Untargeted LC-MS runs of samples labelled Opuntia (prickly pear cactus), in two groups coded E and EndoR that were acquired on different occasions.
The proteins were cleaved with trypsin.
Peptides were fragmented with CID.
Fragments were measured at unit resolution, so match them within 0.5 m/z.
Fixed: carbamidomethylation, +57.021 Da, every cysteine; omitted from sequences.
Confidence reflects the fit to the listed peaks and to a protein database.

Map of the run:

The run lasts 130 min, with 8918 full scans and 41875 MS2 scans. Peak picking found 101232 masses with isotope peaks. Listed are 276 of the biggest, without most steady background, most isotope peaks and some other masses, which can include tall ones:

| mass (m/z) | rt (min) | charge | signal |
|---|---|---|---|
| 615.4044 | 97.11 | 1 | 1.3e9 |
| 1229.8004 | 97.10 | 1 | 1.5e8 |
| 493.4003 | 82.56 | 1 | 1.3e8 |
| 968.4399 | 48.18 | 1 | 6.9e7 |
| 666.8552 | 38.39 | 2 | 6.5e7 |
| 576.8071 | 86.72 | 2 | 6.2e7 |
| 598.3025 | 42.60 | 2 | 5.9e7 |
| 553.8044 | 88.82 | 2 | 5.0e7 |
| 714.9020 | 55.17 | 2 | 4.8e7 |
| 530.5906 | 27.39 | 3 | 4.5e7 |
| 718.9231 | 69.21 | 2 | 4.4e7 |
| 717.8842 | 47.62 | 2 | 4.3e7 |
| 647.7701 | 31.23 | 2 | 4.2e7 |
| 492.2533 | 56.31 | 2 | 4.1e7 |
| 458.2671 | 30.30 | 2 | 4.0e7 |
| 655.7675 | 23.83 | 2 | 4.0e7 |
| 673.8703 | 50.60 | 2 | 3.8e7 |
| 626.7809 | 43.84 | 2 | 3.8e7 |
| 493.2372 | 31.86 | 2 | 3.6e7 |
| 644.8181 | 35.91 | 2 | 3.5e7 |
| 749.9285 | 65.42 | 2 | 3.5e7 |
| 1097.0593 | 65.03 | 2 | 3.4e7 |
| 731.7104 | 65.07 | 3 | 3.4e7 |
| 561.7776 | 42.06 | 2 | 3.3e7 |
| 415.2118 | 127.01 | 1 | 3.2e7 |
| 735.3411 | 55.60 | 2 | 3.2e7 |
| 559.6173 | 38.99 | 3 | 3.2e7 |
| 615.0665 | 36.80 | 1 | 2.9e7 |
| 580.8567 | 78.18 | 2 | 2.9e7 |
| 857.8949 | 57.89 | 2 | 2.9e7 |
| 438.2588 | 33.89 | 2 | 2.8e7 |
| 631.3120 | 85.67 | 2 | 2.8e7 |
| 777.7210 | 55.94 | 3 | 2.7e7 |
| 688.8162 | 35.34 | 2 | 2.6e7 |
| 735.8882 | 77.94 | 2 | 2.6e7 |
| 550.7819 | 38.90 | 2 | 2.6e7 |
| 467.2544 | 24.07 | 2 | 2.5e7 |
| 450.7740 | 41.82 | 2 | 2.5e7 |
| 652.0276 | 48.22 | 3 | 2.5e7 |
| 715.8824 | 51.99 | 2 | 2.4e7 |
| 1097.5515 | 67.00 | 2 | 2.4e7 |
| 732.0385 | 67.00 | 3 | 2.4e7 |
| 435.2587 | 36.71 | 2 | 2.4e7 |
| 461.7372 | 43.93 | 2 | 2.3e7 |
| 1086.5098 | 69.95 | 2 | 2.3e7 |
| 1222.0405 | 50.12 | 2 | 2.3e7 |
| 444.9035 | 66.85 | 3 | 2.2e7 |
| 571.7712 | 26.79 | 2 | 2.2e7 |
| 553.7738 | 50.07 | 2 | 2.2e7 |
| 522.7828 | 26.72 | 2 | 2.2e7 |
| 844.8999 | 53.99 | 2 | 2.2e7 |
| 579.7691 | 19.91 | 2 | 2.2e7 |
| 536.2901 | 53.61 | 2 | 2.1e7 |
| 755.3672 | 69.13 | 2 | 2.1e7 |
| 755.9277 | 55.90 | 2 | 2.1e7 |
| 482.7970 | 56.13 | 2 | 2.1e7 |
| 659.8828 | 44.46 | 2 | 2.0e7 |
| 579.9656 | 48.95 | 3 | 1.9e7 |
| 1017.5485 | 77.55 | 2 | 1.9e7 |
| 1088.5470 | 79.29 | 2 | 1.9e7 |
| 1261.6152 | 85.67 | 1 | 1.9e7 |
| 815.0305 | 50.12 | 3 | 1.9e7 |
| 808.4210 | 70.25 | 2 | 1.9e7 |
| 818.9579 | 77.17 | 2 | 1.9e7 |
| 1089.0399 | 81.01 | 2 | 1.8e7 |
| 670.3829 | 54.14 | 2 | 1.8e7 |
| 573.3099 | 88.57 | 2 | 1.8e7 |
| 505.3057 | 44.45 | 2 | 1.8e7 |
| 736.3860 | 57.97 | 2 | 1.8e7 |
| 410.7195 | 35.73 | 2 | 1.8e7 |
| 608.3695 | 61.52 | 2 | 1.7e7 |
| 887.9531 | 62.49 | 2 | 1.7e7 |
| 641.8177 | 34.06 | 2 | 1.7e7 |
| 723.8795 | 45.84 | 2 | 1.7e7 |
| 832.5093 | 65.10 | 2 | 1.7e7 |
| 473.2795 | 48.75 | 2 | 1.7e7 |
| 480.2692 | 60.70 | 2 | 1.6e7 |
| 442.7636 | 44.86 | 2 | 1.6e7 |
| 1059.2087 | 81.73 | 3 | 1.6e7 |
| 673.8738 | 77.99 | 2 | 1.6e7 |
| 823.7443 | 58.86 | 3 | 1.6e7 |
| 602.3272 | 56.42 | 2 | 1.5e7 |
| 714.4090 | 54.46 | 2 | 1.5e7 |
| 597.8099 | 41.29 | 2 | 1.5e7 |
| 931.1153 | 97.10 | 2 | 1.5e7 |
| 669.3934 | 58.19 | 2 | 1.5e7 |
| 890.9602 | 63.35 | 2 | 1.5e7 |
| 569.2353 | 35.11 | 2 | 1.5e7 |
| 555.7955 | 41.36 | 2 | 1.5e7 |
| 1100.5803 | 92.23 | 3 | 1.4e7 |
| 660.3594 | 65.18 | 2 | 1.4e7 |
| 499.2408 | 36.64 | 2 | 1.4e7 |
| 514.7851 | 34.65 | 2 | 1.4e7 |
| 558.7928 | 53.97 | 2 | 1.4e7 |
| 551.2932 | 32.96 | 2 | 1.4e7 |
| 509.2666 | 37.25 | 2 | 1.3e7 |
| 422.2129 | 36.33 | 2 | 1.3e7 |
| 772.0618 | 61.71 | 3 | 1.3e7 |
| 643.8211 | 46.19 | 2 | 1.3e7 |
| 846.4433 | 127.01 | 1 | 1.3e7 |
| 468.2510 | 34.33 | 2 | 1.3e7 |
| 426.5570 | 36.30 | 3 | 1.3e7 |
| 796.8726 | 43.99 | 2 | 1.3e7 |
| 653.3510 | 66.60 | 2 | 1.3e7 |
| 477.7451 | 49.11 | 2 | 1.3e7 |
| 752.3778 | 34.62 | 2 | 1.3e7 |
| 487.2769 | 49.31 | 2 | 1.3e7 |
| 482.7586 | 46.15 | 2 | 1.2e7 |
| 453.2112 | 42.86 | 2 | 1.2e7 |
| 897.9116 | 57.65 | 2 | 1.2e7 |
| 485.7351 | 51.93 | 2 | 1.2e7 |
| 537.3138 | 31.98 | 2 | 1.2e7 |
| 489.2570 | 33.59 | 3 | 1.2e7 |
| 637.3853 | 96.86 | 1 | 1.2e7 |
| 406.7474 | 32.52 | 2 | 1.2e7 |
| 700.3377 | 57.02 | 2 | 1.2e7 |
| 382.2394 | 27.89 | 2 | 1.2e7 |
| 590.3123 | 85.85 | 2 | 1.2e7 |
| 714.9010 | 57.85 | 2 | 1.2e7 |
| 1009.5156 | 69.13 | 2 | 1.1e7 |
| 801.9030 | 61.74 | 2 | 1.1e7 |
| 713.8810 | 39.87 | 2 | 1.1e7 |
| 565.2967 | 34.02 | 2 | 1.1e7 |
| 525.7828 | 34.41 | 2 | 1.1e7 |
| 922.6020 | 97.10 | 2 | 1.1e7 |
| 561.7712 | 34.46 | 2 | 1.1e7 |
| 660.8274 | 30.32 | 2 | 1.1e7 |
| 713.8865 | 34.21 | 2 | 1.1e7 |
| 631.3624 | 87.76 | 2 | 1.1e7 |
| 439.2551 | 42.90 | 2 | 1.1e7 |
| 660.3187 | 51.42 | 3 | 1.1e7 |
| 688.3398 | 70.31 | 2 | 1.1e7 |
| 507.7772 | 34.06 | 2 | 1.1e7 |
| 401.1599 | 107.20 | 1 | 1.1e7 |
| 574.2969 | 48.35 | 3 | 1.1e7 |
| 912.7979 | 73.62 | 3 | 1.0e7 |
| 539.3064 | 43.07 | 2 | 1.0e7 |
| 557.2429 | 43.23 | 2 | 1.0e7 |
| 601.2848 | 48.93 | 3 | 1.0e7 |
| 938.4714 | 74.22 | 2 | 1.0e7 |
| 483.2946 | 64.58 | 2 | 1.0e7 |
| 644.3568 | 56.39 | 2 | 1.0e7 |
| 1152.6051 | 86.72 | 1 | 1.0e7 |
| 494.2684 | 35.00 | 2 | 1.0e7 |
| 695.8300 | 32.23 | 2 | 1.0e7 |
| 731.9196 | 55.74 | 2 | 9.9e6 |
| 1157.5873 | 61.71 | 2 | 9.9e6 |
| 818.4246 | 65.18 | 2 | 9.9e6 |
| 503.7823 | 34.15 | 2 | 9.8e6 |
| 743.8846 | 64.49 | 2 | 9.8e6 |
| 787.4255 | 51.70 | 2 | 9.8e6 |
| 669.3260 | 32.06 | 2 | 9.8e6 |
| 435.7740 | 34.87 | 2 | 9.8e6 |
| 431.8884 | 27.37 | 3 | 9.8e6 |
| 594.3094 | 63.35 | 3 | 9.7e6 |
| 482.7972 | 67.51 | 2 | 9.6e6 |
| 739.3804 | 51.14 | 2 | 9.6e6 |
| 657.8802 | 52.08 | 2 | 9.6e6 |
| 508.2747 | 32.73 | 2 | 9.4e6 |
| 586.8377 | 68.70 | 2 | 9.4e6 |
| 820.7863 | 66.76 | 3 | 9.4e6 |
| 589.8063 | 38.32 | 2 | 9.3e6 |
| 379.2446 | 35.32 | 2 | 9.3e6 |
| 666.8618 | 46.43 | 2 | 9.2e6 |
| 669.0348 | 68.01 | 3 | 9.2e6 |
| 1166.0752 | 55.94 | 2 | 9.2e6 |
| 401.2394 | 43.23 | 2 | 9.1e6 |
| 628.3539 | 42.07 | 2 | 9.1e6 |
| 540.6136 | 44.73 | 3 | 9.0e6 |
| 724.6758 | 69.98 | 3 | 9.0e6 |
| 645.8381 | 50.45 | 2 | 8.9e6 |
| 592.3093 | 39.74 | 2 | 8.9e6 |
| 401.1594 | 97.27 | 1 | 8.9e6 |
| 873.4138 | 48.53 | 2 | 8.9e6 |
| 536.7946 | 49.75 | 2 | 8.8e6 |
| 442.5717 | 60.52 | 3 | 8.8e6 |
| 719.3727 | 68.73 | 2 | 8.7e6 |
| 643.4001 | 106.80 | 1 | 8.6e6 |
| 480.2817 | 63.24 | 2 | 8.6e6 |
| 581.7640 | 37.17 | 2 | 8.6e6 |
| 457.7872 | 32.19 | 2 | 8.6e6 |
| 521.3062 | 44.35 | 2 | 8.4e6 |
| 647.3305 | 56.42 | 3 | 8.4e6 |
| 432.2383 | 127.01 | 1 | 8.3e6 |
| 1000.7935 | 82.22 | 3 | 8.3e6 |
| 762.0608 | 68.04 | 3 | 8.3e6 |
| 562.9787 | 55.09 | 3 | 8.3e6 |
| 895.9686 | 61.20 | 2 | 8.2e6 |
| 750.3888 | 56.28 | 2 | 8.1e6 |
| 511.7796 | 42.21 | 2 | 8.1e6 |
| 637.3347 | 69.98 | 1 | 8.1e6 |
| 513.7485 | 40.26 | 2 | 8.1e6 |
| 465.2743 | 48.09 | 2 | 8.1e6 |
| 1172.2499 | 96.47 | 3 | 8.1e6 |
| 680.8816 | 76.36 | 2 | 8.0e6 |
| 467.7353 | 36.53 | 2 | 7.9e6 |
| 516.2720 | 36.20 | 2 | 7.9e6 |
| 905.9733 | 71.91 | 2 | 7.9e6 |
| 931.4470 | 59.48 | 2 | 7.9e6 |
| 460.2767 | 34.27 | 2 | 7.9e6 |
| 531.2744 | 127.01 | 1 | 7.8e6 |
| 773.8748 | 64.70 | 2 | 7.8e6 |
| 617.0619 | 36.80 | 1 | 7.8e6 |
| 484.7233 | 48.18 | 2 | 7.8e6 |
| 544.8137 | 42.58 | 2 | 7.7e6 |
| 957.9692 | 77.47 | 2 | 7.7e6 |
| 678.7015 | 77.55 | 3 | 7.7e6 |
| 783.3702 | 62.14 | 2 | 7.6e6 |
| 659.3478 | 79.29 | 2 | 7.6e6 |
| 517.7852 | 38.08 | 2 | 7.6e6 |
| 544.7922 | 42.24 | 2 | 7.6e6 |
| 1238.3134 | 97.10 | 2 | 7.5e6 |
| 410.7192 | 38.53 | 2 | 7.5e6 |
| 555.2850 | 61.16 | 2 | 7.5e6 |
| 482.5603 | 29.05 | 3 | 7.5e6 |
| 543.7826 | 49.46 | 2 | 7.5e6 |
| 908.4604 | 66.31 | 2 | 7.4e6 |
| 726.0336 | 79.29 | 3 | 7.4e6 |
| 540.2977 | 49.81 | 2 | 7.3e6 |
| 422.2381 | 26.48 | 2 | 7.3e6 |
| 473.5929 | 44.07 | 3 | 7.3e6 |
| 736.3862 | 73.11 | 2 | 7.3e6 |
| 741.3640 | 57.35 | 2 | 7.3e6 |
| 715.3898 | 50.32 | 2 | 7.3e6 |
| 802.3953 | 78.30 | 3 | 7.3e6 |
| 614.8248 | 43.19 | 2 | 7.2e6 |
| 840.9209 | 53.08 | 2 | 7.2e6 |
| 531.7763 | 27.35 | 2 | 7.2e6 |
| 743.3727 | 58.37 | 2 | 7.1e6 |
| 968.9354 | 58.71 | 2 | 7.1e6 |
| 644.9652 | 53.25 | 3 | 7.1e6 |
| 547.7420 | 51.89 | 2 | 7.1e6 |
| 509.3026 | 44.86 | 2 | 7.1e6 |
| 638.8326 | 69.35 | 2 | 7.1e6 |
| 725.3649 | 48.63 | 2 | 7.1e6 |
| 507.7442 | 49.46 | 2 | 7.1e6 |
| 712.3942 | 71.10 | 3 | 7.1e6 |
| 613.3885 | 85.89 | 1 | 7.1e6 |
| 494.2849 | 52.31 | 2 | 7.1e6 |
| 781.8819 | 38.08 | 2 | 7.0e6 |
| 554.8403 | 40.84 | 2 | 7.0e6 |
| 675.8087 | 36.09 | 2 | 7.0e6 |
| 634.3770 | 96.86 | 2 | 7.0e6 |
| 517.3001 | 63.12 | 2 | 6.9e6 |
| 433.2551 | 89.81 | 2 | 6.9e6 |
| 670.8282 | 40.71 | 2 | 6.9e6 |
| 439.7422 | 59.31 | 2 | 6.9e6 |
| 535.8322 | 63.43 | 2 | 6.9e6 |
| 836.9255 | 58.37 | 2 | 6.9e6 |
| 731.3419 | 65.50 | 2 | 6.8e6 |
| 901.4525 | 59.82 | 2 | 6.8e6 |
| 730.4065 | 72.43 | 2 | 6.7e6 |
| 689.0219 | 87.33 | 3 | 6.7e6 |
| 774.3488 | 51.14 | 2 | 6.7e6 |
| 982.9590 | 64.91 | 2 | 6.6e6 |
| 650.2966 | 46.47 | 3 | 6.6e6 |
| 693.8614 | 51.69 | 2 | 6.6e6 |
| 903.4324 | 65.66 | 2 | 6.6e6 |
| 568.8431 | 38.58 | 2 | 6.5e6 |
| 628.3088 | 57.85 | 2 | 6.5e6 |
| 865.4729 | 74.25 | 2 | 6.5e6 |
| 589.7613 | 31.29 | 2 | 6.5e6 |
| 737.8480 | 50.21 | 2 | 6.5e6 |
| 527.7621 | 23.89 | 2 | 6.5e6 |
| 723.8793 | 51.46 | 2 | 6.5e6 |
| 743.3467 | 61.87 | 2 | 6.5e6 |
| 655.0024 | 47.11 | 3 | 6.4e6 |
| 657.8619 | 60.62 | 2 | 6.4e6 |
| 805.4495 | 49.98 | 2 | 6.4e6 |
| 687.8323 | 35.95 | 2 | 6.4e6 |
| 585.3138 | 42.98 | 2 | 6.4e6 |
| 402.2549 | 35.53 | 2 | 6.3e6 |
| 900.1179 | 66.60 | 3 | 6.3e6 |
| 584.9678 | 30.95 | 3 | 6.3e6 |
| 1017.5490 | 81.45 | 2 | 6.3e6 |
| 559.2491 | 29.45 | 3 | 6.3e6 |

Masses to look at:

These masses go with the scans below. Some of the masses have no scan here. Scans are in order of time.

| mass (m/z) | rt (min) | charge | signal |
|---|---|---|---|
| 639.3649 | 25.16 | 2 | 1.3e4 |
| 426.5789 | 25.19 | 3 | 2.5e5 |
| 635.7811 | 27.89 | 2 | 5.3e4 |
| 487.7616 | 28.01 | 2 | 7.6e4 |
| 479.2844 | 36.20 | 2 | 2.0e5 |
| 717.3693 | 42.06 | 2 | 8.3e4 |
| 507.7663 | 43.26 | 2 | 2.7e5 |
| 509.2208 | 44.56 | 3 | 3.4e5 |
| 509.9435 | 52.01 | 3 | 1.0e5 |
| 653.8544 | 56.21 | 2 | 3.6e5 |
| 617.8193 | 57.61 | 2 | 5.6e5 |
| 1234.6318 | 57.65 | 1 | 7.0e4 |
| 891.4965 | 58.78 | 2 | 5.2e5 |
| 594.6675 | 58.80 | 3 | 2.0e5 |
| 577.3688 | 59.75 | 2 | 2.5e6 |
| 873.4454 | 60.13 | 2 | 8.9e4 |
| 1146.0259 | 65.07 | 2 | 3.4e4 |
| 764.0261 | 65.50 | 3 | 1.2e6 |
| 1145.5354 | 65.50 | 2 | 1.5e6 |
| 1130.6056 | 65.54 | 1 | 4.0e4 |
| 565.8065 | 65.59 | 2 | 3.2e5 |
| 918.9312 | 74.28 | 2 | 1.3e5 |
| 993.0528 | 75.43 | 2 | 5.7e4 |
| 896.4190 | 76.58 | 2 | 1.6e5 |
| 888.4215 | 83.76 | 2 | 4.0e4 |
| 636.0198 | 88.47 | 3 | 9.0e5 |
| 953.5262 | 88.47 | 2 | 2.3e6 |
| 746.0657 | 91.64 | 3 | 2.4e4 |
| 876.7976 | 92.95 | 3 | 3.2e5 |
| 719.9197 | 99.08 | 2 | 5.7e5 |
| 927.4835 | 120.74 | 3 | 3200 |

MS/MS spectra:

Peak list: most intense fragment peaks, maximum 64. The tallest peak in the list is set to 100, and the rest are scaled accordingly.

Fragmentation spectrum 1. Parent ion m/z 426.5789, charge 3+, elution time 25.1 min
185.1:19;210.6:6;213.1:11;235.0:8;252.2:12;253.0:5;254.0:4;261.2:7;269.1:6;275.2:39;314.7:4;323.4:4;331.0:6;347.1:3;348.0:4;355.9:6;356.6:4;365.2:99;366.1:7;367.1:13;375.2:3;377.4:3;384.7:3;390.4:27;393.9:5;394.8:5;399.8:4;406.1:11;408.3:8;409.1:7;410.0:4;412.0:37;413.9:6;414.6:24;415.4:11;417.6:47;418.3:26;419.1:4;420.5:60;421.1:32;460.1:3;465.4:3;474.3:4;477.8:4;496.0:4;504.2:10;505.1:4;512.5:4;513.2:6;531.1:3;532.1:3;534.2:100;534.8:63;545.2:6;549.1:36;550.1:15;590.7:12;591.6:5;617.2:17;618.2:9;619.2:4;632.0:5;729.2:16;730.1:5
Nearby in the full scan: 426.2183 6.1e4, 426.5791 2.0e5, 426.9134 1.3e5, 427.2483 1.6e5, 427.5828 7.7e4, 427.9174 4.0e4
Best hit: PRPPTPSTIPSK
Confidence: almost certain, 99%
Annotation: 275.2 = b5++, 365.2 = y7++, 367.1 = b7++, 417.6 = b8++, 549.1 = b5, 550.1 = b5 isotope, 590.7 = y11++, 729.2 = y7, 730.1 = y7 isotope

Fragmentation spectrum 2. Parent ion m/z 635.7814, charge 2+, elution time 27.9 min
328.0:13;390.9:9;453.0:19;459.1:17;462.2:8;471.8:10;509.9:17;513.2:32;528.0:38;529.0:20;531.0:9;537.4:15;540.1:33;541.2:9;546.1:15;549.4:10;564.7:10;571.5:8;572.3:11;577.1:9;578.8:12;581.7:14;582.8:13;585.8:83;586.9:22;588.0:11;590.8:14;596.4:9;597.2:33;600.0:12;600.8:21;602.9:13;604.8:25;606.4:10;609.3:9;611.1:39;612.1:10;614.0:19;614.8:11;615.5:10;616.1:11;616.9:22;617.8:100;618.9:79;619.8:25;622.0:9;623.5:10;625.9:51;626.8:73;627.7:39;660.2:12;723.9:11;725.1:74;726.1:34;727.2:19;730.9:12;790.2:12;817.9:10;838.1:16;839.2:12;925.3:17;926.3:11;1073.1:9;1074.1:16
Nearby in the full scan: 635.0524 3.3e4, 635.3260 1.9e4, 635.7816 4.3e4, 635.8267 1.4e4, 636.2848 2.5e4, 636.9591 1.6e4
Best hit: DTESINASYDR
Confidence: almost certain, 99%
Annotation: 328.0 = b3-H2O, 453.0 = y3, 540.1 = y4, 541.2 = y4 isotope, 546.1 = b5, 611.1 = y5, 612.1 = y5 isotope, 626.8 = precursor-H2O++, 660.2 = b6, 725.1 = y6, 726.1 = y6 isotope, 838.1 = y7, 925.3 = y8, 926.3 = y8 isotope

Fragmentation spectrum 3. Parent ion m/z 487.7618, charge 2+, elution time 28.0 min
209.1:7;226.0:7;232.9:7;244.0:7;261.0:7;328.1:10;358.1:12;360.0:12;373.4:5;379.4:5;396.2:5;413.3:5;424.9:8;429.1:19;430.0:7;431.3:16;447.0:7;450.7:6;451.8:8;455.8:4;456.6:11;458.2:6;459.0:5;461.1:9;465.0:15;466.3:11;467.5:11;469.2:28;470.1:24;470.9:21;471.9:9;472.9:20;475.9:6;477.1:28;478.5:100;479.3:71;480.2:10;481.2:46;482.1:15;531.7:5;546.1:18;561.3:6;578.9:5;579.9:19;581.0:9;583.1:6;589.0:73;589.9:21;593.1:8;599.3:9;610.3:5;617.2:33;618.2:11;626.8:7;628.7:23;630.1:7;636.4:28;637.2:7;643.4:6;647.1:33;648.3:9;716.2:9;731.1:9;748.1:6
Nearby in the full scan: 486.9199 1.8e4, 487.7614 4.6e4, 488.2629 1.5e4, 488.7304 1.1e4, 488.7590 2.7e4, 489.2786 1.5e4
Best hit: [Acetyl]-ATITSTNPK
Confidence: highly likely, 95%
Annotation: 226.0 = y2-H2O, 244.0 = y2, 328.1 = b3, 358.1 = y3, 429.1 = b4, 430.0 = b4 isotope, 431.3 = y8++, 478.5 = precursor-H2O++, 546.1 = y5, 617.2 = b6, 618.2 = b6 isotope, 647.1 = y6, 648.3 = y6 isotope, 731.1 = b7

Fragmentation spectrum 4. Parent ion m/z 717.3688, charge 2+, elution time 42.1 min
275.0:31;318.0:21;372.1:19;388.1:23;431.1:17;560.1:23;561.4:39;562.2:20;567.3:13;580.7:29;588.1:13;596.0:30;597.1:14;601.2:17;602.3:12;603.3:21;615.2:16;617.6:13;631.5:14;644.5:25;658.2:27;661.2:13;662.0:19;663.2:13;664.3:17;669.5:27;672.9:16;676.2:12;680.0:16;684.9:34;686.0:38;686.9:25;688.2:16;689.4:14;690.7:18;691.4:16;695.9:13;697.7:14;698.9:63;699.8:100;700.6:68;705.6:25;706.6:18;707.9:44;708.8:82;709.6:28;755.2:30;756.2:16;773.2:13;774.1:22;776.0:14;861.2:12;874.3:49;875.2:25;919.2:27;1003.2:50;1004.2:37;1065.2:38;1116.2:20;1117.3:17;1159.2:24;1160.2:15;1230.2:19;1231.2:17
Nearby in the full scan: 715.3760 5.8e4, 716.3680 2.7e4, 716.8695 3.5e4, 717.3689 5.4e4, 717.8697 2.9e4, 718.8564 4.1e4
Best hit: GM[Oxidation]ILETDGNVIAGK
Confidence: almost certain, 99%
Annotation: 275.0 = y3, 318.0 = b3, 388.1 = y4, 431.1 = b4, 560.1 = b5, 601.2 = y6, 615.2 = y12++, 658.2 = y7, 661.2 = b6, 707.9 = precursor-H2O++, 773.2 = y8, 776.0 = b7, 874.3 = y9, 875.2 = y9 isotope, 919.2 = a9, 1003.2 = y10, 1004.2 = y10 isotope

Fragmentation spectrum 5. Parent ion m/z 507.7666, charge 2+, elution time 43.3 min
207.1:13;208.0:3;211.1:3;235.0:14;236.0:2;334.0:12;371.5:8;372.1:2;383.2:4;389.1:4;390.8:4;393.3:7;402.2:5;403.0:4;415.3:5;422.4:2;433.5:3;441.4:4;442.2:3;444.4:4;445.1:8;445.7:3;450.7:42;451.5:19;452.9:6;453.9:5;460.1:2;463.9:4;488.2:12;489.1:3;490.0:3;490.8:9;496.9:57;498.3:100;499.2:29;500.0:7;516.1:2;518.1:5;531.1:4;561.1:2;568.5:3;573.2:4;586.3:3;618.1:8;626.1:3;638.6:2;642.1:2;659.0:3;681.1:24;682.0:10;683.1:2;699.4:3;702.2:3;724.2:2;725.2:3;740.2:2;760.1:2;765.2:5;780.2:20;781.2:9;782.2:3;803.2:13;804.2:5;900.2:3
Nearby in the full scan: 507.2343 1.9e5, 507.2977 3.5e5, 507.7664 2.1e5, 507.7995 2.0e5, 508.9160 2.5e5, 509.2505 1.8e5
Best hit: SFVYETLR
Confidence: highly likely, 90%
Annotation: 207.1 = a2, 235.0 = b2, 334.0 = b3, 372.1 = y3-NH3, 389.1 = y3, 496.9 = b4, 498.3 = precursor-H2O++, 518.1 = y4, 626.1 = b5, 681.1 = y5, 682.0 = y5 isotope, 780.2 = y6, 781.2 = y6 isotope

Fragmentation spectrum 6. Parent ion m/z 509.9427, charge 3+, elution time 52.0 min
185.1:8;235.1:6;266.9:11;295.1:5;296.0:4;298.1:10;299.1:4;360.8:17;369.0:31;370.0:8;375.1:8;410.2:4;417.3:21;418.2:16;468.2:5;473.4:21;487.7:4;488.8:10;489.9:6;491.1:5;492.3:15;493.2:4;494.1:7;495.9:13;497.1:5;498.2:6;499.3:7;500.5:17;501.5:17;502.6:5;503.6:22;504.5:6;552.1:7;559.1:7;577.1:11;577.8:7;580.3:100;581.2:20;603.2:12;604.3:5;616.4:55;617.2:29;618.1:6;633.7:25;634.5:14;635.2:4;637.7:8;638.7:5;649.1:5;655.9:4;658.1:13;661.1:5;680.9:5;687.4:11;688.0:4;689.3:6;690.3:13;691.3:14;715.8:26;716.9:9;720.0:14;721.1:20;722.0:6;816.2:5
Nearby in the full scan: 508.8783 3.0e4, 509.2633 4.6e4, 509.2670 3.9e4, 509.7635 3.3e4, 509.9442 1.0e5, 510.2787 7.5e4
Best hit: PGVDIRPVGFDIDK
Confidence: almost certain, 99%
Annotation: 369.0 = b4, 370.0 = b4 isotope, 375.1 = y3, 580.3 = y10++, 633.7 = b12++, 637.7 = y11++, 687.4 = y12++, 691.3 = b13++, 715.8 = y13++

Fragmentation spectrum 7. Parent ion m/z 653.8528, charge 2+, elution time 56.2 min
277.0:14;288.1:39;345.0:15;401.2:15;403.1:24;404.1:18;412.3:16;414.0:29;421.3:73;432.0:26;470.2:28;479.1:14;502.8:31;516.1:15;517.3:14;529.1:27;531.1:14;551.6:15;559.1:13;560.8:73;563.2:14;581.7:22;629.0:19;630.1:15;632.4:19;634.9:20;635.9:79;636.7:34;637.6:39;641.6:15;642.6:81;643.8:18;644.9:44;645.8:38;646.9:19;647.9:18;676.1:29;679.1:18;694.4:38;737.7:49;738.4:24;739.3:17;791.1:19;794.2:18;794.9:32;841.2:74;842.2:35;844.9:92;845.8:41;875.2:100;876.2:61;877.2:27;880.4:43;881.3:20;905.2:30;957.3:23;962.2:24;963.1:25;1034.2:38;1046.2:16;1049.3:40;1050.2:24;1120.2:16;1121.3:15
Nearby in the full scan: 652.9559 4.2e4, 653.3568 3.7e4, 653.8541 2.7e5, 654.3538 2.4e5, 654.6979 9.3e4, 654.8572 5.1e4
Best hit: SGISSPVYIDLR
Confidence: almost certain, 99%
Annotation: 288.1 = y2, 345.0 = b4, 403.1 = y3, 414.0 = b5-H2O, 432.0 = b5, 516.1 = y4, 529.1 = b6, 581.7 = y10++, 644.9 = precursor-H2O++, 679.1 = y5, 791.1 = b8, 875.2 = y7, 876.2 = y7 isotope, 962.2 = y8, 1049.3 = y9, 1050.2 = y9 isotope

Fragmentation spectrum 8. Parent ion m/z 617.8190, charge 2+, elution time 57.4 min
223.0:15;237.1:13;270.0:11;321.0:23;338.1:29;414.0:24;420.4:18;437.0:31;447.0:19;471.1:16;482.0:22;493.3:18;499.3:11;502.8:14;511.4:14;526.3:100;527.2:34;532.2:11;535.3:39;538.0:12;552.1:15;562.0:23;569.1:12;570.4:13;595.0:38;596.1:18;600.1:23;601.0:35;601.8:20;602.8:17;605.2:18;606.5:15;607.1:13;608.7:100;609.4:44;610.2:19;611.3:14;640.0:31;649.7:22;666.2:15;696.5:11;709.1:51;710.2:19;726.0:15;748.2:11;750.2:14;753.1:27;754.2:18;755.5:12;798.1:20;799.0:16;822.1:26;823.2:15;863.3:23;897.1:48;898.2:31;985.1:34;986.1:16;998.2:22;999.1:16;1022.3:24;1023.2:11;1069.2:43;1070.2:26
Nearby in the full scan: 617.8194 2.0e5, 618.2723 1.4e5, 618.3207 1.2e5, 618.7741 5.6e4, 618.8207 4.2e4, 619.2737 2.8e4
Best hit: LVPGDSAGTVTAF
Confidence: almost certain, 99%
Annotation: 237.1 = y2, 338.1 = y3, 437.0 = y4, 482.0 = b5, 538.0 = y5, 569.1 = b6, 595.0 = y6, 596.1 = y6 isotope, 608.7 = precursor-H2O++, 609.4 = precursor-NH3++, 640.0 = b7, 666.2 = y7, 753.1 = y8, 798.1 = b9, 897.1 = b10, 898.2 = b10 isotope, 998.2 = b11, 999.1 = b11 isotope, 1022.3 = y11, 1023.2 = y11 isotope, 1069.2 = b12, 1070.2 = b12 isotope

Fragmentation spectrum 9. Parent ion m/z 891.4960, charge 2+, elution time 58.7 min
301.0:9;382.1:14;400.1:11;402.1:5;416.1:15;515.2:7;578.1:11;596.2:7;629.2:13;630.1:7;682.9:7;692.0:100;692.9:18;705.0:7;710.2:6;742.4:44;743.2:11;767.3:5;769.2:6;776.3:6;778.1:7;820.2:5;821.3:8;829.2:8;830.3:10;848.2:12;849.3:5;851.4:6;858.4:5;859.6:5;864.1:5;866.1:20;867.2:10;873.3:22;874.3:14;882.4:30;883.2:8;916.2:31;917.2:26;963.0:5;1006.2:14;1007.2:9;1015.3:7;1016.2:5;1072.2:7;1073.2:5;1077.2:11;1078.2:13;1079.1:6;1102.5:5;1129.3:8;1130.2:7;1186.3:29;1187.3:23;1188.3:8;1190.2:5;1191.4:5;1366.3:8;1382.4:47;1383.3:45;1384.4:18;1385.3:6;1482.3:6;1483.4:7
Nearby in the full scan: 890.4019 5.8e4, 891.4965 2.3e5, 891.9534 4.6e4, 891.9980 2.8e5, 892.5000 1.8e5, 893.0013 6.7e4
Best hit: GGLATPVGGGVSSLNVQLR
Confidence: almost certain, 99%
Annotation: 382.1 = b5-H2O, 400.1 = b5, 416.1 = y3, 515.2 = y4, 578.1 = b7-H2O, 596.2 = b7, 629.2 = y5, 630.1 = y5 isotope, 692.0 = y14++, 710.2 = b9, 742.4 = y6 or y15++, 767.3 = b10, 829.2 = y7, 848.2 = b11-H2O, 849.3 = b11-H2O isotope, 866.1 = b11, 867.2 = b11 isotope, 882.4 = precursor-H2O++, 916.2 = y8, 1015.3 = y9, 1016.2 = y9 isotope, 1072.2 = y10, 1073.2 = y10 isotope, 1129.3 = y11, 1186.3 = y12, 1187.3 = y12 isotope, 1366.3 = b16, 1382.4 = y14, 1383.3 = y14 isotope, 1483.4 = y15

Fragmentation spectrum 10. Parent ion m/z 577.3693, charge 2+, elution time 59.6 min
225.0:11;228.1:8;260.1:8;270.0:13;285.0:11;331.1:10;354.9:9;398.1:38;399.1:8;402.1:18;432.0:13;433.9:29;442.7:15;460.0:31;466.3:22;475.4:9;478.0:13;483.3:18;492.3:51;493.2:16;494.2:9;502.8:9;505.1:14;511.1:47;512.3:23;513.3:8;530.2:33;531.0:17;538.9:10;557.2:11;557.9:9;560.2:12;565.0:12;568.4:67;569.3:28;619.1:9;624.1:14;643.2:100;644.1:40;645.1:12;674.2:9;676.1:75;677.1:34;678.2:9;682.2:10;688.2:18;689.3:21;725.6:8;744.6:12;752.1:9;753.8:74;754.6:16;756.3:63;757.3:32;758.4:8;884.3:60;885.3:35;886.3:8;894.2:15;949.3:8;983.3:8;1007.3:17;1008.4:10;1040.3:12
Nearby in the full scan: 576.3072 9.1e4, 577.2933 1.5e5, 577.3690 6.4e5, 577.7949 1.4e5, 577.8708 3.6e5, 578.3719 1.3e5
Best hit: IGVQIIQAALK
Confidence: almost certain, 99%
Annotation: 260.1 = y2, 270.0 = b3, 331.1 = y3, 398.1 = b4, 399.1 = b4 isotope, 402.1 = y4, 442.7 = y8++, 492.3 = y9++, 511.1 = b5, 530.2 = y5, 568.4 = precursor-H2O++, 624.1 = b6, 643.2 = y6, 644.1 = y6 isotope, 752.1 = b7, 756.3 = y7, 757.3 = y7 isotope, 884.3 = y8, 885.3 = y8 isotope, 894.2 = b9, 983.3 = y9, 1040.3 = y10

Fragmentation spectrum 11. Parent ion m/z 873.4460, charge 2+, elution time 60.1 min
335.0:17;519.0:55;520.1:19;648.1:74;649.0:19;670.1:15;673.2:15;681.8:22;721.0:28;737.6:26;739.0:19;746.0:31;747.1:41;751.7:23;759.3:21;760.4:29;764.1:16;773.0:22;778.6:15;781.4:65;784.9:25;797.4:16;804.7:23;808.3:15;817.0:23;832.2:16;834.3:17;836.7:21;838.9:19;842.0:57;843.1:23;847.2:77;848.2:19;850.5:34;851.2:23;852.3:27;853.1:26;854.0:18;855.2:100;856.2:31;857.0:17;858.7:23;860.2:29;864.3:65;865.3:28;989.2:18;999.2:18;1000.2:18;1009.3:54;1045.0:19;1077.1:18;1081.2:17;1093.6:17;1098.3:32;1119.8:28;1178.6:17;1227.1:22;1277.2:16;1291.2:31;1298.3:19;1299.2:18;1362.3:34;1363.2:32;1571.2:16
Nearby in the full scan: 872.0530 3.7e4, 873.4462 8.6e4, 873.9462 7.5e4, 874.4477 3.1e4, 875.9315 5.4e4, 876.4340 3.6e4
Best hit: AIAQANTSEIVEALCR
Confidence: almost certain, 99%
Annotation: 335.0 = y2, 519.0 = y4, 520.1 = y4 isotope, 648.1 = y5, 649.0 = y5 isotope, 670.1 = b7, 681.8 = y12++, 739.0 = b8-H2O, 746.0 = y13++, 747.1 = y6, 781.4 = y14++, 860.2 = y7, 864.3 = precursor-H2O++, 989.2 = y8, 999.2 = b10, 1081.2 = b11-NH3, 1098.3 = b11, 1291.2 = y11, 1298.3 = b13, 1299.2 = b13 isotope, 1362.3 = y12, 1363.2 = y12 isotope

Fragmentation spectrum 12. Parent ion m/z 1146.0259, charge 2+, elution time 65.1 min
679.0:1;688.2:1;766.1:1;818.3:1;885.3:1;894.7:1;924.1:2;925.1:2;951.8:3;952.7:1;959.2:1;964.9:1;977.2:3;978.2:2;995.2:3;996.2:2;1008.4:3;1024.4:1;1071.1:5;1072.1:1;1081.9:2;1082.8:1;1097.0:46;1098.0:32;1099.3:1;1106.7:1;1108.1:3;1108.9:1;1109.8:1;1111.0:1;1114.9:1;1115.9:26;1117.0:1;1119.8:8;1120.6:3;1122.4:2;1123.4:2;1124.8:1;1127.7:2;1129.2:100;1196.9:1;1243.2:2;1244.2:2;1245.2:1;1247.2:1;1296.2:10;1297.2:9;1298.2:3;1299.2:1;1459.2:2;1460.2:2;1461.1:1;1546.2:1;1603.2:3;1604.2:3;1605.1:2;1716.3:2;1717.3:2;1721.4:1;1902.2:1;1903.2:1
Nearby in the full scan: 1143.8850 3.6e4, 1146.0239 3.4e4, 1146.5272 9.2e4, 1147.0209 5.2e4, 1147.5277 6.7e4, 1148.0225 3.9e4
Best hit: GAFIN[Deamidated]ALGSYPQFGTSGSSDDAK
Confidence: more likely than not, 80%
Annotation: 924.1 = y10, 951.8 = y19++, 977.2 = b10-H2O, 995.2 = b10, 996.2 = b10 isotope, 1008.4 = y20++, 1071.1 = y11, 1072.1 = y11 isotope, 1081.9 = y21++, 1296.2 = y13, 1297.2 = y13 isotope, 1459.2 = y14, 1460.2 = y14 isotope, 1603.2 = y16, 1604.2 = y16 isotope

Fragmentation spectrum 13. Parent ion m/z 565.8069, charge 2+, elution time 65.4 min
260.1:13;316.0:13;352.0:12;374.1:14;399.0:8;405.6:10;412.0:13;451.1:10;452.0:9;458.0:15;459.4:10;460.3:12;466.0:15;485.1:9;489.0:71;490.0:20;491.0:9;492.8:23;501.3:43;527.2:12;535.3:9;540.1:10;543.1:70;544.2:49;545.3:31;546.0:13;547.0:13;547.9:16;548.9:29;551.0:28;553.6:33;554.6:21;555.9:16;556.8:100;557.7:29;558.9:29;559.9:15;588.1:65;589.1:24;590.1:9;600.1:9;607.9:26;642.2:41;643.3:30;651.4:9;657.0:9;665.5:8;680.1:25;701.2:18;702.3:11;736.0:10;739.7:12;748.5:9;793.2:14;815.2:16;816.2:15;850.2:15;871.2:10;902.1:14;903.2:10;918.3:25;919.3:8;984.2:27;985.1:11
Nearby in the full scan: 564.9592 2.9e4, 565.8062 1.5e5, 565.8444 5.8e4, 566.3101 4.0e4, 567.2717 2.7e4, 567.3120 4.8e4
Best hit: DEAINVAASLK
Confidence: highly likely, 95%
Annotation: 260.1 = y2, 316.0 = b3, 489.0 = y5, 490.0 = y5 isotope, 543.1 = b5, 556.8 = precursor-H2O++, 588.1 = y6, 589.1 = y6 isotope, 642.2 = b6, 815.2 = y8, 871.2 = b9, 984.2 = b10, 985.1 = b10 isotope

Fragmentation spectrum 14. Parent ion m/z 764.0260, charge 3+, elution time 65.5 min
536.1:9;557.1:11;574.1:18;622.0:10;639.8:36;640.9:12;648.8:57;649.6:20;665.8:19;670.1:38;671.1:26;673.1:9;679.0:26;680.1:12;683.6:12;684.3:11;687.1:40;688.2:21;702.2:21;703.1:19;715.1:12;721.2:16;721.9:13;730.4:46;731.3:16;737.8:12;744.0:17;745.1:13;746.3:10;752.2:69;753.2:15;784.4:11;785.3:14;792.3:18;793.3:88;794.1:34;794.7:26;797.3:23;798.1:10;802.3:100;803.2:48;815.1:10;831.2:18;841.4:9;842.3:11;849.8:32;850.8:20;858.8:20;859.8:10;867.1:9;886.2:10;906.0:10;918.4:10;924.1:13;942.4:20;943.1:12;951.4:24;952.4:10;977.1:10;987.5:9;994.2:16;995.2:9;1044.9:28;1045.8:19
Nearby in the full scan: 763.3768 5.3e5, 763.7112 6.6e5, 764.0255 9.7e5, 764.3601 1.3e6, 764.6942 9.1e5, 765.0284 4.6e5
Best hit: GAFINALGSYPQFGTSGSSDDAK
Confidence: almost certain, 99%
Annotation: 648.8 = y13++, 730.4 = y14++, 802.3 = y16++, 858.8 = y17++, 951.4 = y19++

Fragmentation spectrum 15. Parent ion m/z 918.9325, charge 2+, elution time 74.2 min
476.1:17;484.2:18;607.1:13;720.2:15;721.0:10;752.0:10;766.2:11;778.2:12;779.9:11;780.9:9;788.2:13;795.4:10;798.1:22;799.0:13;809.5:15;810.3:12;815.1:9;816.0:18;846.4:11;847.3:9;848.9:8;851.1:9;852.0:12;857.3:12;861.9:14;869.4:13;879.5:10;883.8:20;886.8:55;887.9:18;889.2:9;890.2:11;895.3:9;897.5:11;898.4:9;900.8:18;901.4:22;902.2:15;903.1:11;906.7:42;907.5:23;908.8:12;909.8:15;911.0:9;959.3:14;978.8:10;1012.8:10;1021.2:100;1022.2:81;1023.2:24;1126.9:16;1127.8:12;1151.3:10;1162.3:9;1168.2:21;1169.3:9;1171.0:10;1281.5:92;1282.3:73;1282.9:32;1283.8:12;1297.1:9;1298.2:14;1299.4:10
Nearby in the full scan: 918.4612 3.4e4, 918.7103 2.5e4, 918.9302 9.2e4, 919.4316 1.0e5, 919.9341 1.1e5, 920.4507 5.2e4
Best hit: unknown

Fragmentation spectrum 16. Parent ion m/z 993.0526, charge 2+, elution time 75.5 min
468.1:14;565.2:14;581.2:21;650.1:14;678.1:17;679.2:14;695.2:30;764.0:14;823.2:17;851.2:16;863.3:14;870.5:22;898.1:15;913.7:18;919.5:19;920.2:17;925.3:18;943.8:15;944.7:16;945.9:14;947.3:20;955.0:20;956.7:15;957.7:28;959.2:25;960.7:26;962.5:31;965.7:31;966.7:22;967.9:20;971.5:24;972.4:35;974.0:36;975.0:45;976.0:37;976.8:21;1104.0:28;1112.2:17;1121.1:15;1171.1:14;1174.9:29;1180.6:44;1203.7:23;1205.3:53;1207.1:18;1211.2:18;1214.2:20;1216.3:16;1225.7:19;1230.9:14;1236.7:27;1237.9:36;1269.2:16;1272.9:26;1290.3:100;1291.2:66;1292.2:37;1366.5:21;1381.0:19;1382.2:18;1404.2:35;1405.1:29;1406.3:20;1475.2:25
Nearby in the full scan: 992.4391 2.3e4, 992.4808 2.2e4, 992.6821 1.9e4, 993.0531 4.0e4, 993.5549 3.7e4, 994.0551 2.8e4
Best hit: LAVIIANPSNEDEFLLVK
Confidence: highly likely, 90%
Annotation: 581.2 = b6, 695.2 = b7, 863.3 = y7, 1237.9 = b12

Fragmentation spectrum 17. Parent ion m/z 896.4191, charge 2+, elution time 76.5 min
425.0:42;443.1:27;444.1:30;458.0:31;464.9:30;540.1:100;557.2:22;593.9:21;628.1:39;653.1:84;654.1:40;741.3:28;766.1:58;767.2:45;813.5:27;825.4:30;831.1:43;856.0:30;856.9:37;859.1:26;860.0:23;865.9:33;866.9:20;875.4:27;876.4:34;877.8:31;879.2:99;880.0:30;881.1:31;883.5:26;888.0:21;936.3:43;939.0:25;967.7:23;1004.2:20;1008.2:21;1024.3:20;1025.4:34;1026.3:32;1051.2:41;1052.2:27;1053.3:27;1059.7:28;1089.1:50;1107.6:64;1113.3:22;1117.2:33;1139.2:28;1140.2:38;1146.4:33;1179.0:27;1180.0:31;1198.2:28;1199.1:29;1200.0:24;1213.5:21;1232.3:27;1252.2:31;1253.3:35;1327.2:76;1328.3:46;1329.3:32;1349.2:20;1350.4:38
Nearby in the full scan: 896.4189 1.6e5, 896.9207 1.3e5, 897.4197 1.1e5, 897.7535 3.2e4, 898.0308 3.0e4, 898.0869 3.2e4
Best hit: SM[Oxidation]MVEFDGLLLDYSR
Confidence: about even, 55%
Runners-up: SMM[Oxidation]VEFDGLLLDYSR - less likely, 35%; SM[Oxidation]MVEFDGILIDYSR - less likely, 10%
Annotation (top candidate): 425.0 = y3, 464.9 = b4, 540.1 = y4, 593.9 = b5, 653.1 = y5, 654.1 = y5 isotope, 766.1 = y6, 856.0 = b7, 879.2 = y7, 880.0 = y7 isotope, 888.0 = precursor-NH3++, 936.3 = y8, 1008.2 = b9-H2O, 1051.2 = y9, 1052.2 = y9 isotope, 1139.2 = b10, 1198.2 = y10, 1252.2 = b11, 1327.2 = y11, 1328.3 = y11 isotope, 1349.2 = b12-H2O

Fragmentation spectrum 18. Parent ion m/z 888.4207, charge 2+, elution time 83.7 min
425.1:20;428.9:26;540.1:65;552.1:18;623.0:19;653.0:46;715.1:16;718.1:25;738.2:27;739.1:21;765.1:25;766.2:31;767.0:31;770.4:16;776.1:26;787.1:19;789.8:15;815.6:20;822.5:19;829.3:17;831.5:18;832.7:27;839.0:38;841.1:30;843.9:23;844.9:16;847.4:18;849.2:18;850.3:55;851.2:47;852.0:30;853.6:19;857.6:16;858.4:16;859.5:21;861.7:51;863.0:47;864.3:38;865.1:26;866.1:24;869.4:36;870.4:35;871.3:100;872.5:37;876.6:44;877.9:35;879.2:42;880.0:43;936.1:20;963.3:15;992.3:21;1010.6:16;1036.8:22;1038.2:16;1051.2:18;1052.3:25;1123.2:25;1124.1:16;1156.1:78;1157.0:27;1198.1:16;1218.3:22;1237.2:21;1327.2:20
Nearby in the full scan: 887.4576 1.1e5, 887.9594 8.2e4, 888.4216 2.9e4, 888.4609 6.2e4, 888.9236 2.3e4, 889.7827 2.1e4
Best hit: SMMVEFDGLLLDYSR
Confidence: highly likely, 85%
Runners-up: SMMVEFDGILIDYSR - less likely, 15%
The I/L forms fit the peaks equally well.
Annotation (top candidate): 425.1 = y3, 540.1 = y4, 653.0 = y5, 766.2 = y6, 992.3 = b9-H2O, 1051.2 = y9, 1123.2 = b10, 1124.1 = b10 isotope, 1218.3 = b11-H2O

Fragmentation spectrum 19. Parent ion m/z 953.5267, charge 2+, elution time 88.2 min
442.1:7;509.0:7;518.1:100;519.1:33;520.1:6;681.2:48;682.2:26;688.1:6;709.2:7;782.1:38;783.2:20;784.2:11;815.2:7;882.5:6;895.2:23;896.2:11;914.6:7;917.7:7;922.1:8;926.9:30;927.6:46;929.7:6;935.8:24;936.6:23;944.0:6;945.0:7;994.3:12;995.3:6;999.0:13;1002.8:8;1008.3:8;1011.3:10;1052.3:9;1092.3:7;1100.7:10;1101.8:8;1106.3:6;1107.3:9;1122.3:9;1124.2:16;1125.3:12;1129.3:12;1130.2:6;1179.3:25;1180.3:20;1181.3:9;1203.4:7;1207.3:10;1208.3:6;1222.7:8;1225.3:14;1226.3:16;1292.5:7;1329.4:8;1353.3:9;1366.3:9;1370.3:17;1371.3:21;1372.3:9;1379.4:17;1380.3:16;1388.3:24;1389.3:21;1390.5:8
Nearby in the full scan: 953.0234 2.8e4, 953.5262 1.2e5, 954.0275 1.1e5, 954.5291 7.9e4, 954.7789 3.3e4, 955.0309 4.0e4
Best hit: EAVNISLGNLLTYPFVR
Confidence: almost certain, 99%
Annotation: 509.0 = b5-H2O, 518.1 = y4, 519.1 = y4 isotope, 681.2 = y5, 682.2 = y5 isotope, 709.2 = b7-H2O, 782.1 = y6, 783.2 = y6 isotope, 895.2 = y7, 896.2 = y7 isotope, 994.3 = b10-NH3, 995.3 = b10-NH3 isotope, 1008.3 = y8, 1011.3 = b10, 1106.3 = b11-H2O, 1107.3 = b11-NH3, 1122.3 = y9, 1124.2 = b11, 1125.3 = b11 isotope, 1179.3 = y10, 1180.3 = y10 isotope, 1207.3 = b12-H2O, 1225.3 = b12, 1292.5 = y11, 1370.3 = b13-H2O, 1371.3 = b13-NH3, 1372.3 = b13-NH3 isotope, 1379.4 = y12, 1380.3 = y12 isotope, 1388.3 = b13, 1389.3 = b13 isotope

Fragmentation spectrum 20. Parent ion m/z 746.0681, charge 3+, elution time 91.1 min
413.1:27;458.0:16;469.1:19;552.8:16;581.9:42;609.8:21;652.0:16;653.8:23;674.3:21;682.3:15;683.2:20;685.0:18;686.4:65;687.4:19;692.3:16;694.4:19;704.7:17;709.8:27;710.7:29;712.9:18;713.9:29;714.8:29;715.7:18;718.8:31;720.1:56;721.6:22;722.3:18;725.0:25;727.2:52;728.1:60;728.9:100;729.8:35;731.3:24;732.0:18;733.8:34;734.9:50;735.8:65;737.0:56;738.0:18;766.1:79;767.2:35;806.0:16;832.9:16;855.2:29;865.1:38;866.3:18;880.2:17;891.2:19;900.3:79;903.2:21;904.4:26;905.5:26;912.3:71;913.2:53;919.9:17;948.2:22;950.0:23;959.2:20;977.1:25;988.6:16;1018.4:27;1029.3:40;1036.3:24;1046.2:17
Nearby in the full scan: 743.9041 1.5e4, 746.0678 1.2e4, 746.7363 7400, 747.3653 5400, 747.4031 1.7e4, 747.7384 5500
Best hit: GLIEPISSTFVNLVNADFTAK
Confidence: highly likely, 90%
Annotation: 413.1 = b4, 652.0 = y6, 686.4 = b13++, 692.3 = b7-H2O, 720.1 = y13++, 735.8 = b14++, 766.1 = y7, 767.2 = y7 isotope, 865.1 = y8, 866.3 = y8 isotope, 912.3 = y17++, 977.1 = y18++

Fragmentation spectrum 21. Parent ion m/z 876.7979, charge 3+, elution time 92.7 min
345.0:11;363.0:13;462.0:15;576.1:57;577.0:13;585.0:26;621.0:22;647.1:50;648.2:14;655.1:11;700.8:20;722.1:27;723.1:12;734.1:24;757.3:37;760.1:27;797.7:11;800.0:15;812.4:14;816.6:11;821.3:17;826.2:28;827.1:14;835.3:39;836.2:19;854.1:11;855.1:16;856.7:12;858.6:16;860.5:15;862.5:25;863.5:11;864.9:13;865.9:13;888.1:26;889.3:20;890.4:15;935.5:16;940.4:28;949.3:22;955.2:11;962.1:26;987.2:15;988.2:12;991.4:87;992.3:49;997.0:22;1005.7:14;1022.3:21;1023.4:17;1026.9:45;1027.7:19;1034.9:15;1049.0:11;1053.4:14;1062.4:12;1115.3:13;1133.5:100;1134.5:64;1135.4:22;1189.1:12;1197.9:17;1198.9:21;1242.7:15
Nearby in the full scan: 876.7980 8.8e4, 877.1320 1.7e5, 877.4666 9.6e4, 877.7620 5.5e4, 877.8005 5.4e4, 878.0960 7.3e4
Best hit: VLLDGSPESPLEYIQVQIANVESK
Confidence: highly likely, 90%
Annotation: 363.0 = y3, 462.0 = y4, 576.1 = y5, 577.0 = y5 isotope, 585.0 = b6, 647.1 = y6, 648.2 = y6 isotope, 700.8 = b13++, 757.3 = b14++, 821.3 = b15++, 987.2 = y9, 988.2 = y9 isotope, 991.4 = b18++, 1022.3 = y18++, 1026.9 = b19++, 1115.3 = y10, 1133.5 = b21++, 1197.9 = b22++

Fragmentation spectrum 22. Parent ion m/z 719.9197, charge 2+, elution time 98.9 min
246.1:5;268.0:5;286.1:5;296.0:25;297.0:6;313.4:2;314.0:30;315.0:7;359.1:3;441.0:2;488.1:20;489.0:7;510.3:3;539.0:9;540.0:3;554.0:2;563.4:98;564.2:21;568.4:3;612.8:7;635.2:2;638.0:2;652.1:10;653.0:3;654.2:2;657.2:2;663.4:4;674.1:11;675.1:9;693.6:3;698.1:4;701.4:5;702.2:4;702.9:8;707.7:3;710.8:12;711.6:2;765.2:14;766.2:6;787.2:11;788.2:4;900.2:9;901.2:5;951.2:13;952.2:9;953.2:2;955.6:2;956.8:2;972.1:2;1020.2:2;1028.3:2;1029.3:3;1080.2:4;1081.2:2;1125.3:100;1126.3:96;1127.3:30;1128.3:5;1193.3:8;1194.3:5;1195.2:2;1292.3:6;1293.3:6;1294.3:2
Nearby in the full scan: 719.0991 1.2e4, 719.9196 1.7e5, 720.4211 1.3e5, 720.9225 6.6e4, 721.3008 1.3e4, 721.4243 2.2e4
Best hit: [Acetyl]-ATVPGALIWEIVK
Confidence: almost certain, 99%
Annotation: 286.1 = a3, 296.0 = b3-H2O, 314.0 = b3, 359.1 = y3, 488.1 = y4, 489.0 = y4 isotope, 539.0 = b6, 540.0 = b6 isotope, 563.4 = y10++, 612.8 = y11++, 652.1 = b7, 653.0 = b7 isotope, 657.2 = y5-NH3, 674.1 = y5, 710.8 = precursor-H2O++, 765.2 = b8, 766.2 = b8 isotope, 787.2 = y6, 788.2 = y6 isotope, 900.2 = y7, 901.2 = y7 isotope, 951.2 = b9, 952.2 = b9 isotope, 1028.3 = y9, 1080.2 = b10, 1081.2 = b10 isotope, 1125.3 = y10, 1193.3 = b11, 1194.3 = b11 isotope

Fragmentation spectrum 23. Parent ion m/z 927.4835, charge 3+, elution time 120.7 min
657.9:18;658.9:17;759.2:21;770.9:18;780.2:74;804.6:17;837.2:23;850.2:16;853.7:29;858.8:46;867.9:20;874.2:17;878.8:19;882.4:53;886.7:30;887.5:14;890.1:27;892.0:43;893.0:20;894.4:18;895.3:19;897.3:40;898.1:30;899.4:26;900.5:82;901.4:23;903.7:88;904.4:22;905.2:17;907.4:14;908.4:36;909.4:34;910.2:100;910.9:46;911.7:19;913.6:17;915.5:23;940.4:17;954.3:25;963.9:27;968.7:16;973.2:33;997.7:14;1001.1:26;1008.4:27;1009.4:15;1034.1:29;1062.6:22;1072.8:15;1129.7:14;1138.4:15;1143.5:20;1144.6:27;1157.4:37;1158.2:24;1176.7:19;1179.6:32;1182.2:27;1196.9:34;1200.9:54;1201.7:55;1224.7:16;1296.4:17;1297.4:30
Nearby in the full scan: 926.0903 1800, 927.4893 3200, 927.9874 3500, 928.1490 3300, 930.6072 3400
Best hit: VNAVDTTGAGDAFVAGILSQLSVDFSLL
Confidence: less likely, 30%
Runners-up: VDAAQQRASTTAATVGQHAGGAAATVGRR at M+1 - less likely, 15%
The evidence is split between these peptides.
Annotation (top candidate): 780.2 = y7 or b17++, 837.2 = b18++, 1001.1 = b21++

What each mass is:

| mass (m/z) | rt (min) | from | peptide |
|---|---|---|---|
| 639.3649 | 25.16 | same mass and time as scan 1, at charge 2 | PRPPTPSTIPSK |
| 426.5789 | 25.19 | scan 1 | PRPPTPSTIPSK |
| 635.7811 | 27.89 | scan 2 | DTESINASYDR |
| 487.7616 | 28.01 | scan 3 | [Acetyl]-ATITSTNPK |
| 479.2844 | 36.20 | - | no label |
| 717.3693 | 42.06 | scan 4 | GM[Oxidation]ILETDGNVIAGK |
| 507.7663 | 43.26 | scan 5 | SFVYETLR |
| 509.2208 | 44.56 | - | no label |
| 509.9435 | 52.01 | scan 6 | PGVDIRPVGFDIDK |
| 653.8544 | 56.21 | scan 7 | SGISSPVYIDLR |
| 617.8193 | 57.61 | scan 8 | LVPGDSAGTVTAF |
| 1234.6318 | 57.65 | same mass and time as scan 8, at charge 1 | LVPGDSAGTVTAF |
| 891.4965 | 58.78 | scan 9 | GGLATPVGGGVSSLNVQLR |
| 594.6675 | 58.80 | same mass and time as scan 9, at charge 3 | GGLATPVGGGVSSLNVQLR |
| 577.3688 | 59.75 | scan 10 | IGVQIIQAALK |
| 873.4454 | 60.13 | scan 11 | AIAQANTSEIVEALCR |
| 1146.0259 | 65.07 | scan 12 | GAFIN[Deamidated]ALGSYPQFGTSGSSDDAK (uncertain) |
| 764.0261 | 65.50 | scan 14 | GAFINALGSYPQFGTSGSSDDAK |
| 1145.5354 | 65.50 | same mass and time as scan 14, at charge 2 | GAFINALGSYPQFGTSGSSDDAK |
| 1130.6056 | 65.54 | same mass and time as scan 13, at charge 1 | DEAINVAASLK |
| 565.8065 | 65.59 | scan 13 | DEAINVAASLK |
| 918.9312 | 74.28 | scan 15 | no label |
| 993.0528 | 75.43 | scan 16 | LAVIIANPSNEDEFLLVK |
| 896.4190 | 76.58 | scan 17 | SM[Oxidation]MVEFDGLLLDYSR (site uncertain) |
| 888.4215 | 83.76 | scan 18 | SMMVEFDGLLLDYSR |
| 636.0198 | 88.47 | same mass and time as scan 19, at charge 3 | EAVNISLGNLLTYPFVR |
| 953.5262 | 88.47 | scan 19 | EAVNISLGNLLTYPFVR |
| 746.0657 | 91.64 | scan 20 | GLIEPISSTFVNLVNADFTAK |
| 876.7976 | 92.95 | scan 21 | VLLDGSPESPLEYIQVQIANVESK |
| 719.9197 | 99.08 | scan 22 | [Acetyl]-ATVPGALIWEIVK |
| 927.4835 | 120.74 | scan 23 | VNAVDTTGAGDAFVAGILSQLSVDFSLL (only a guess) |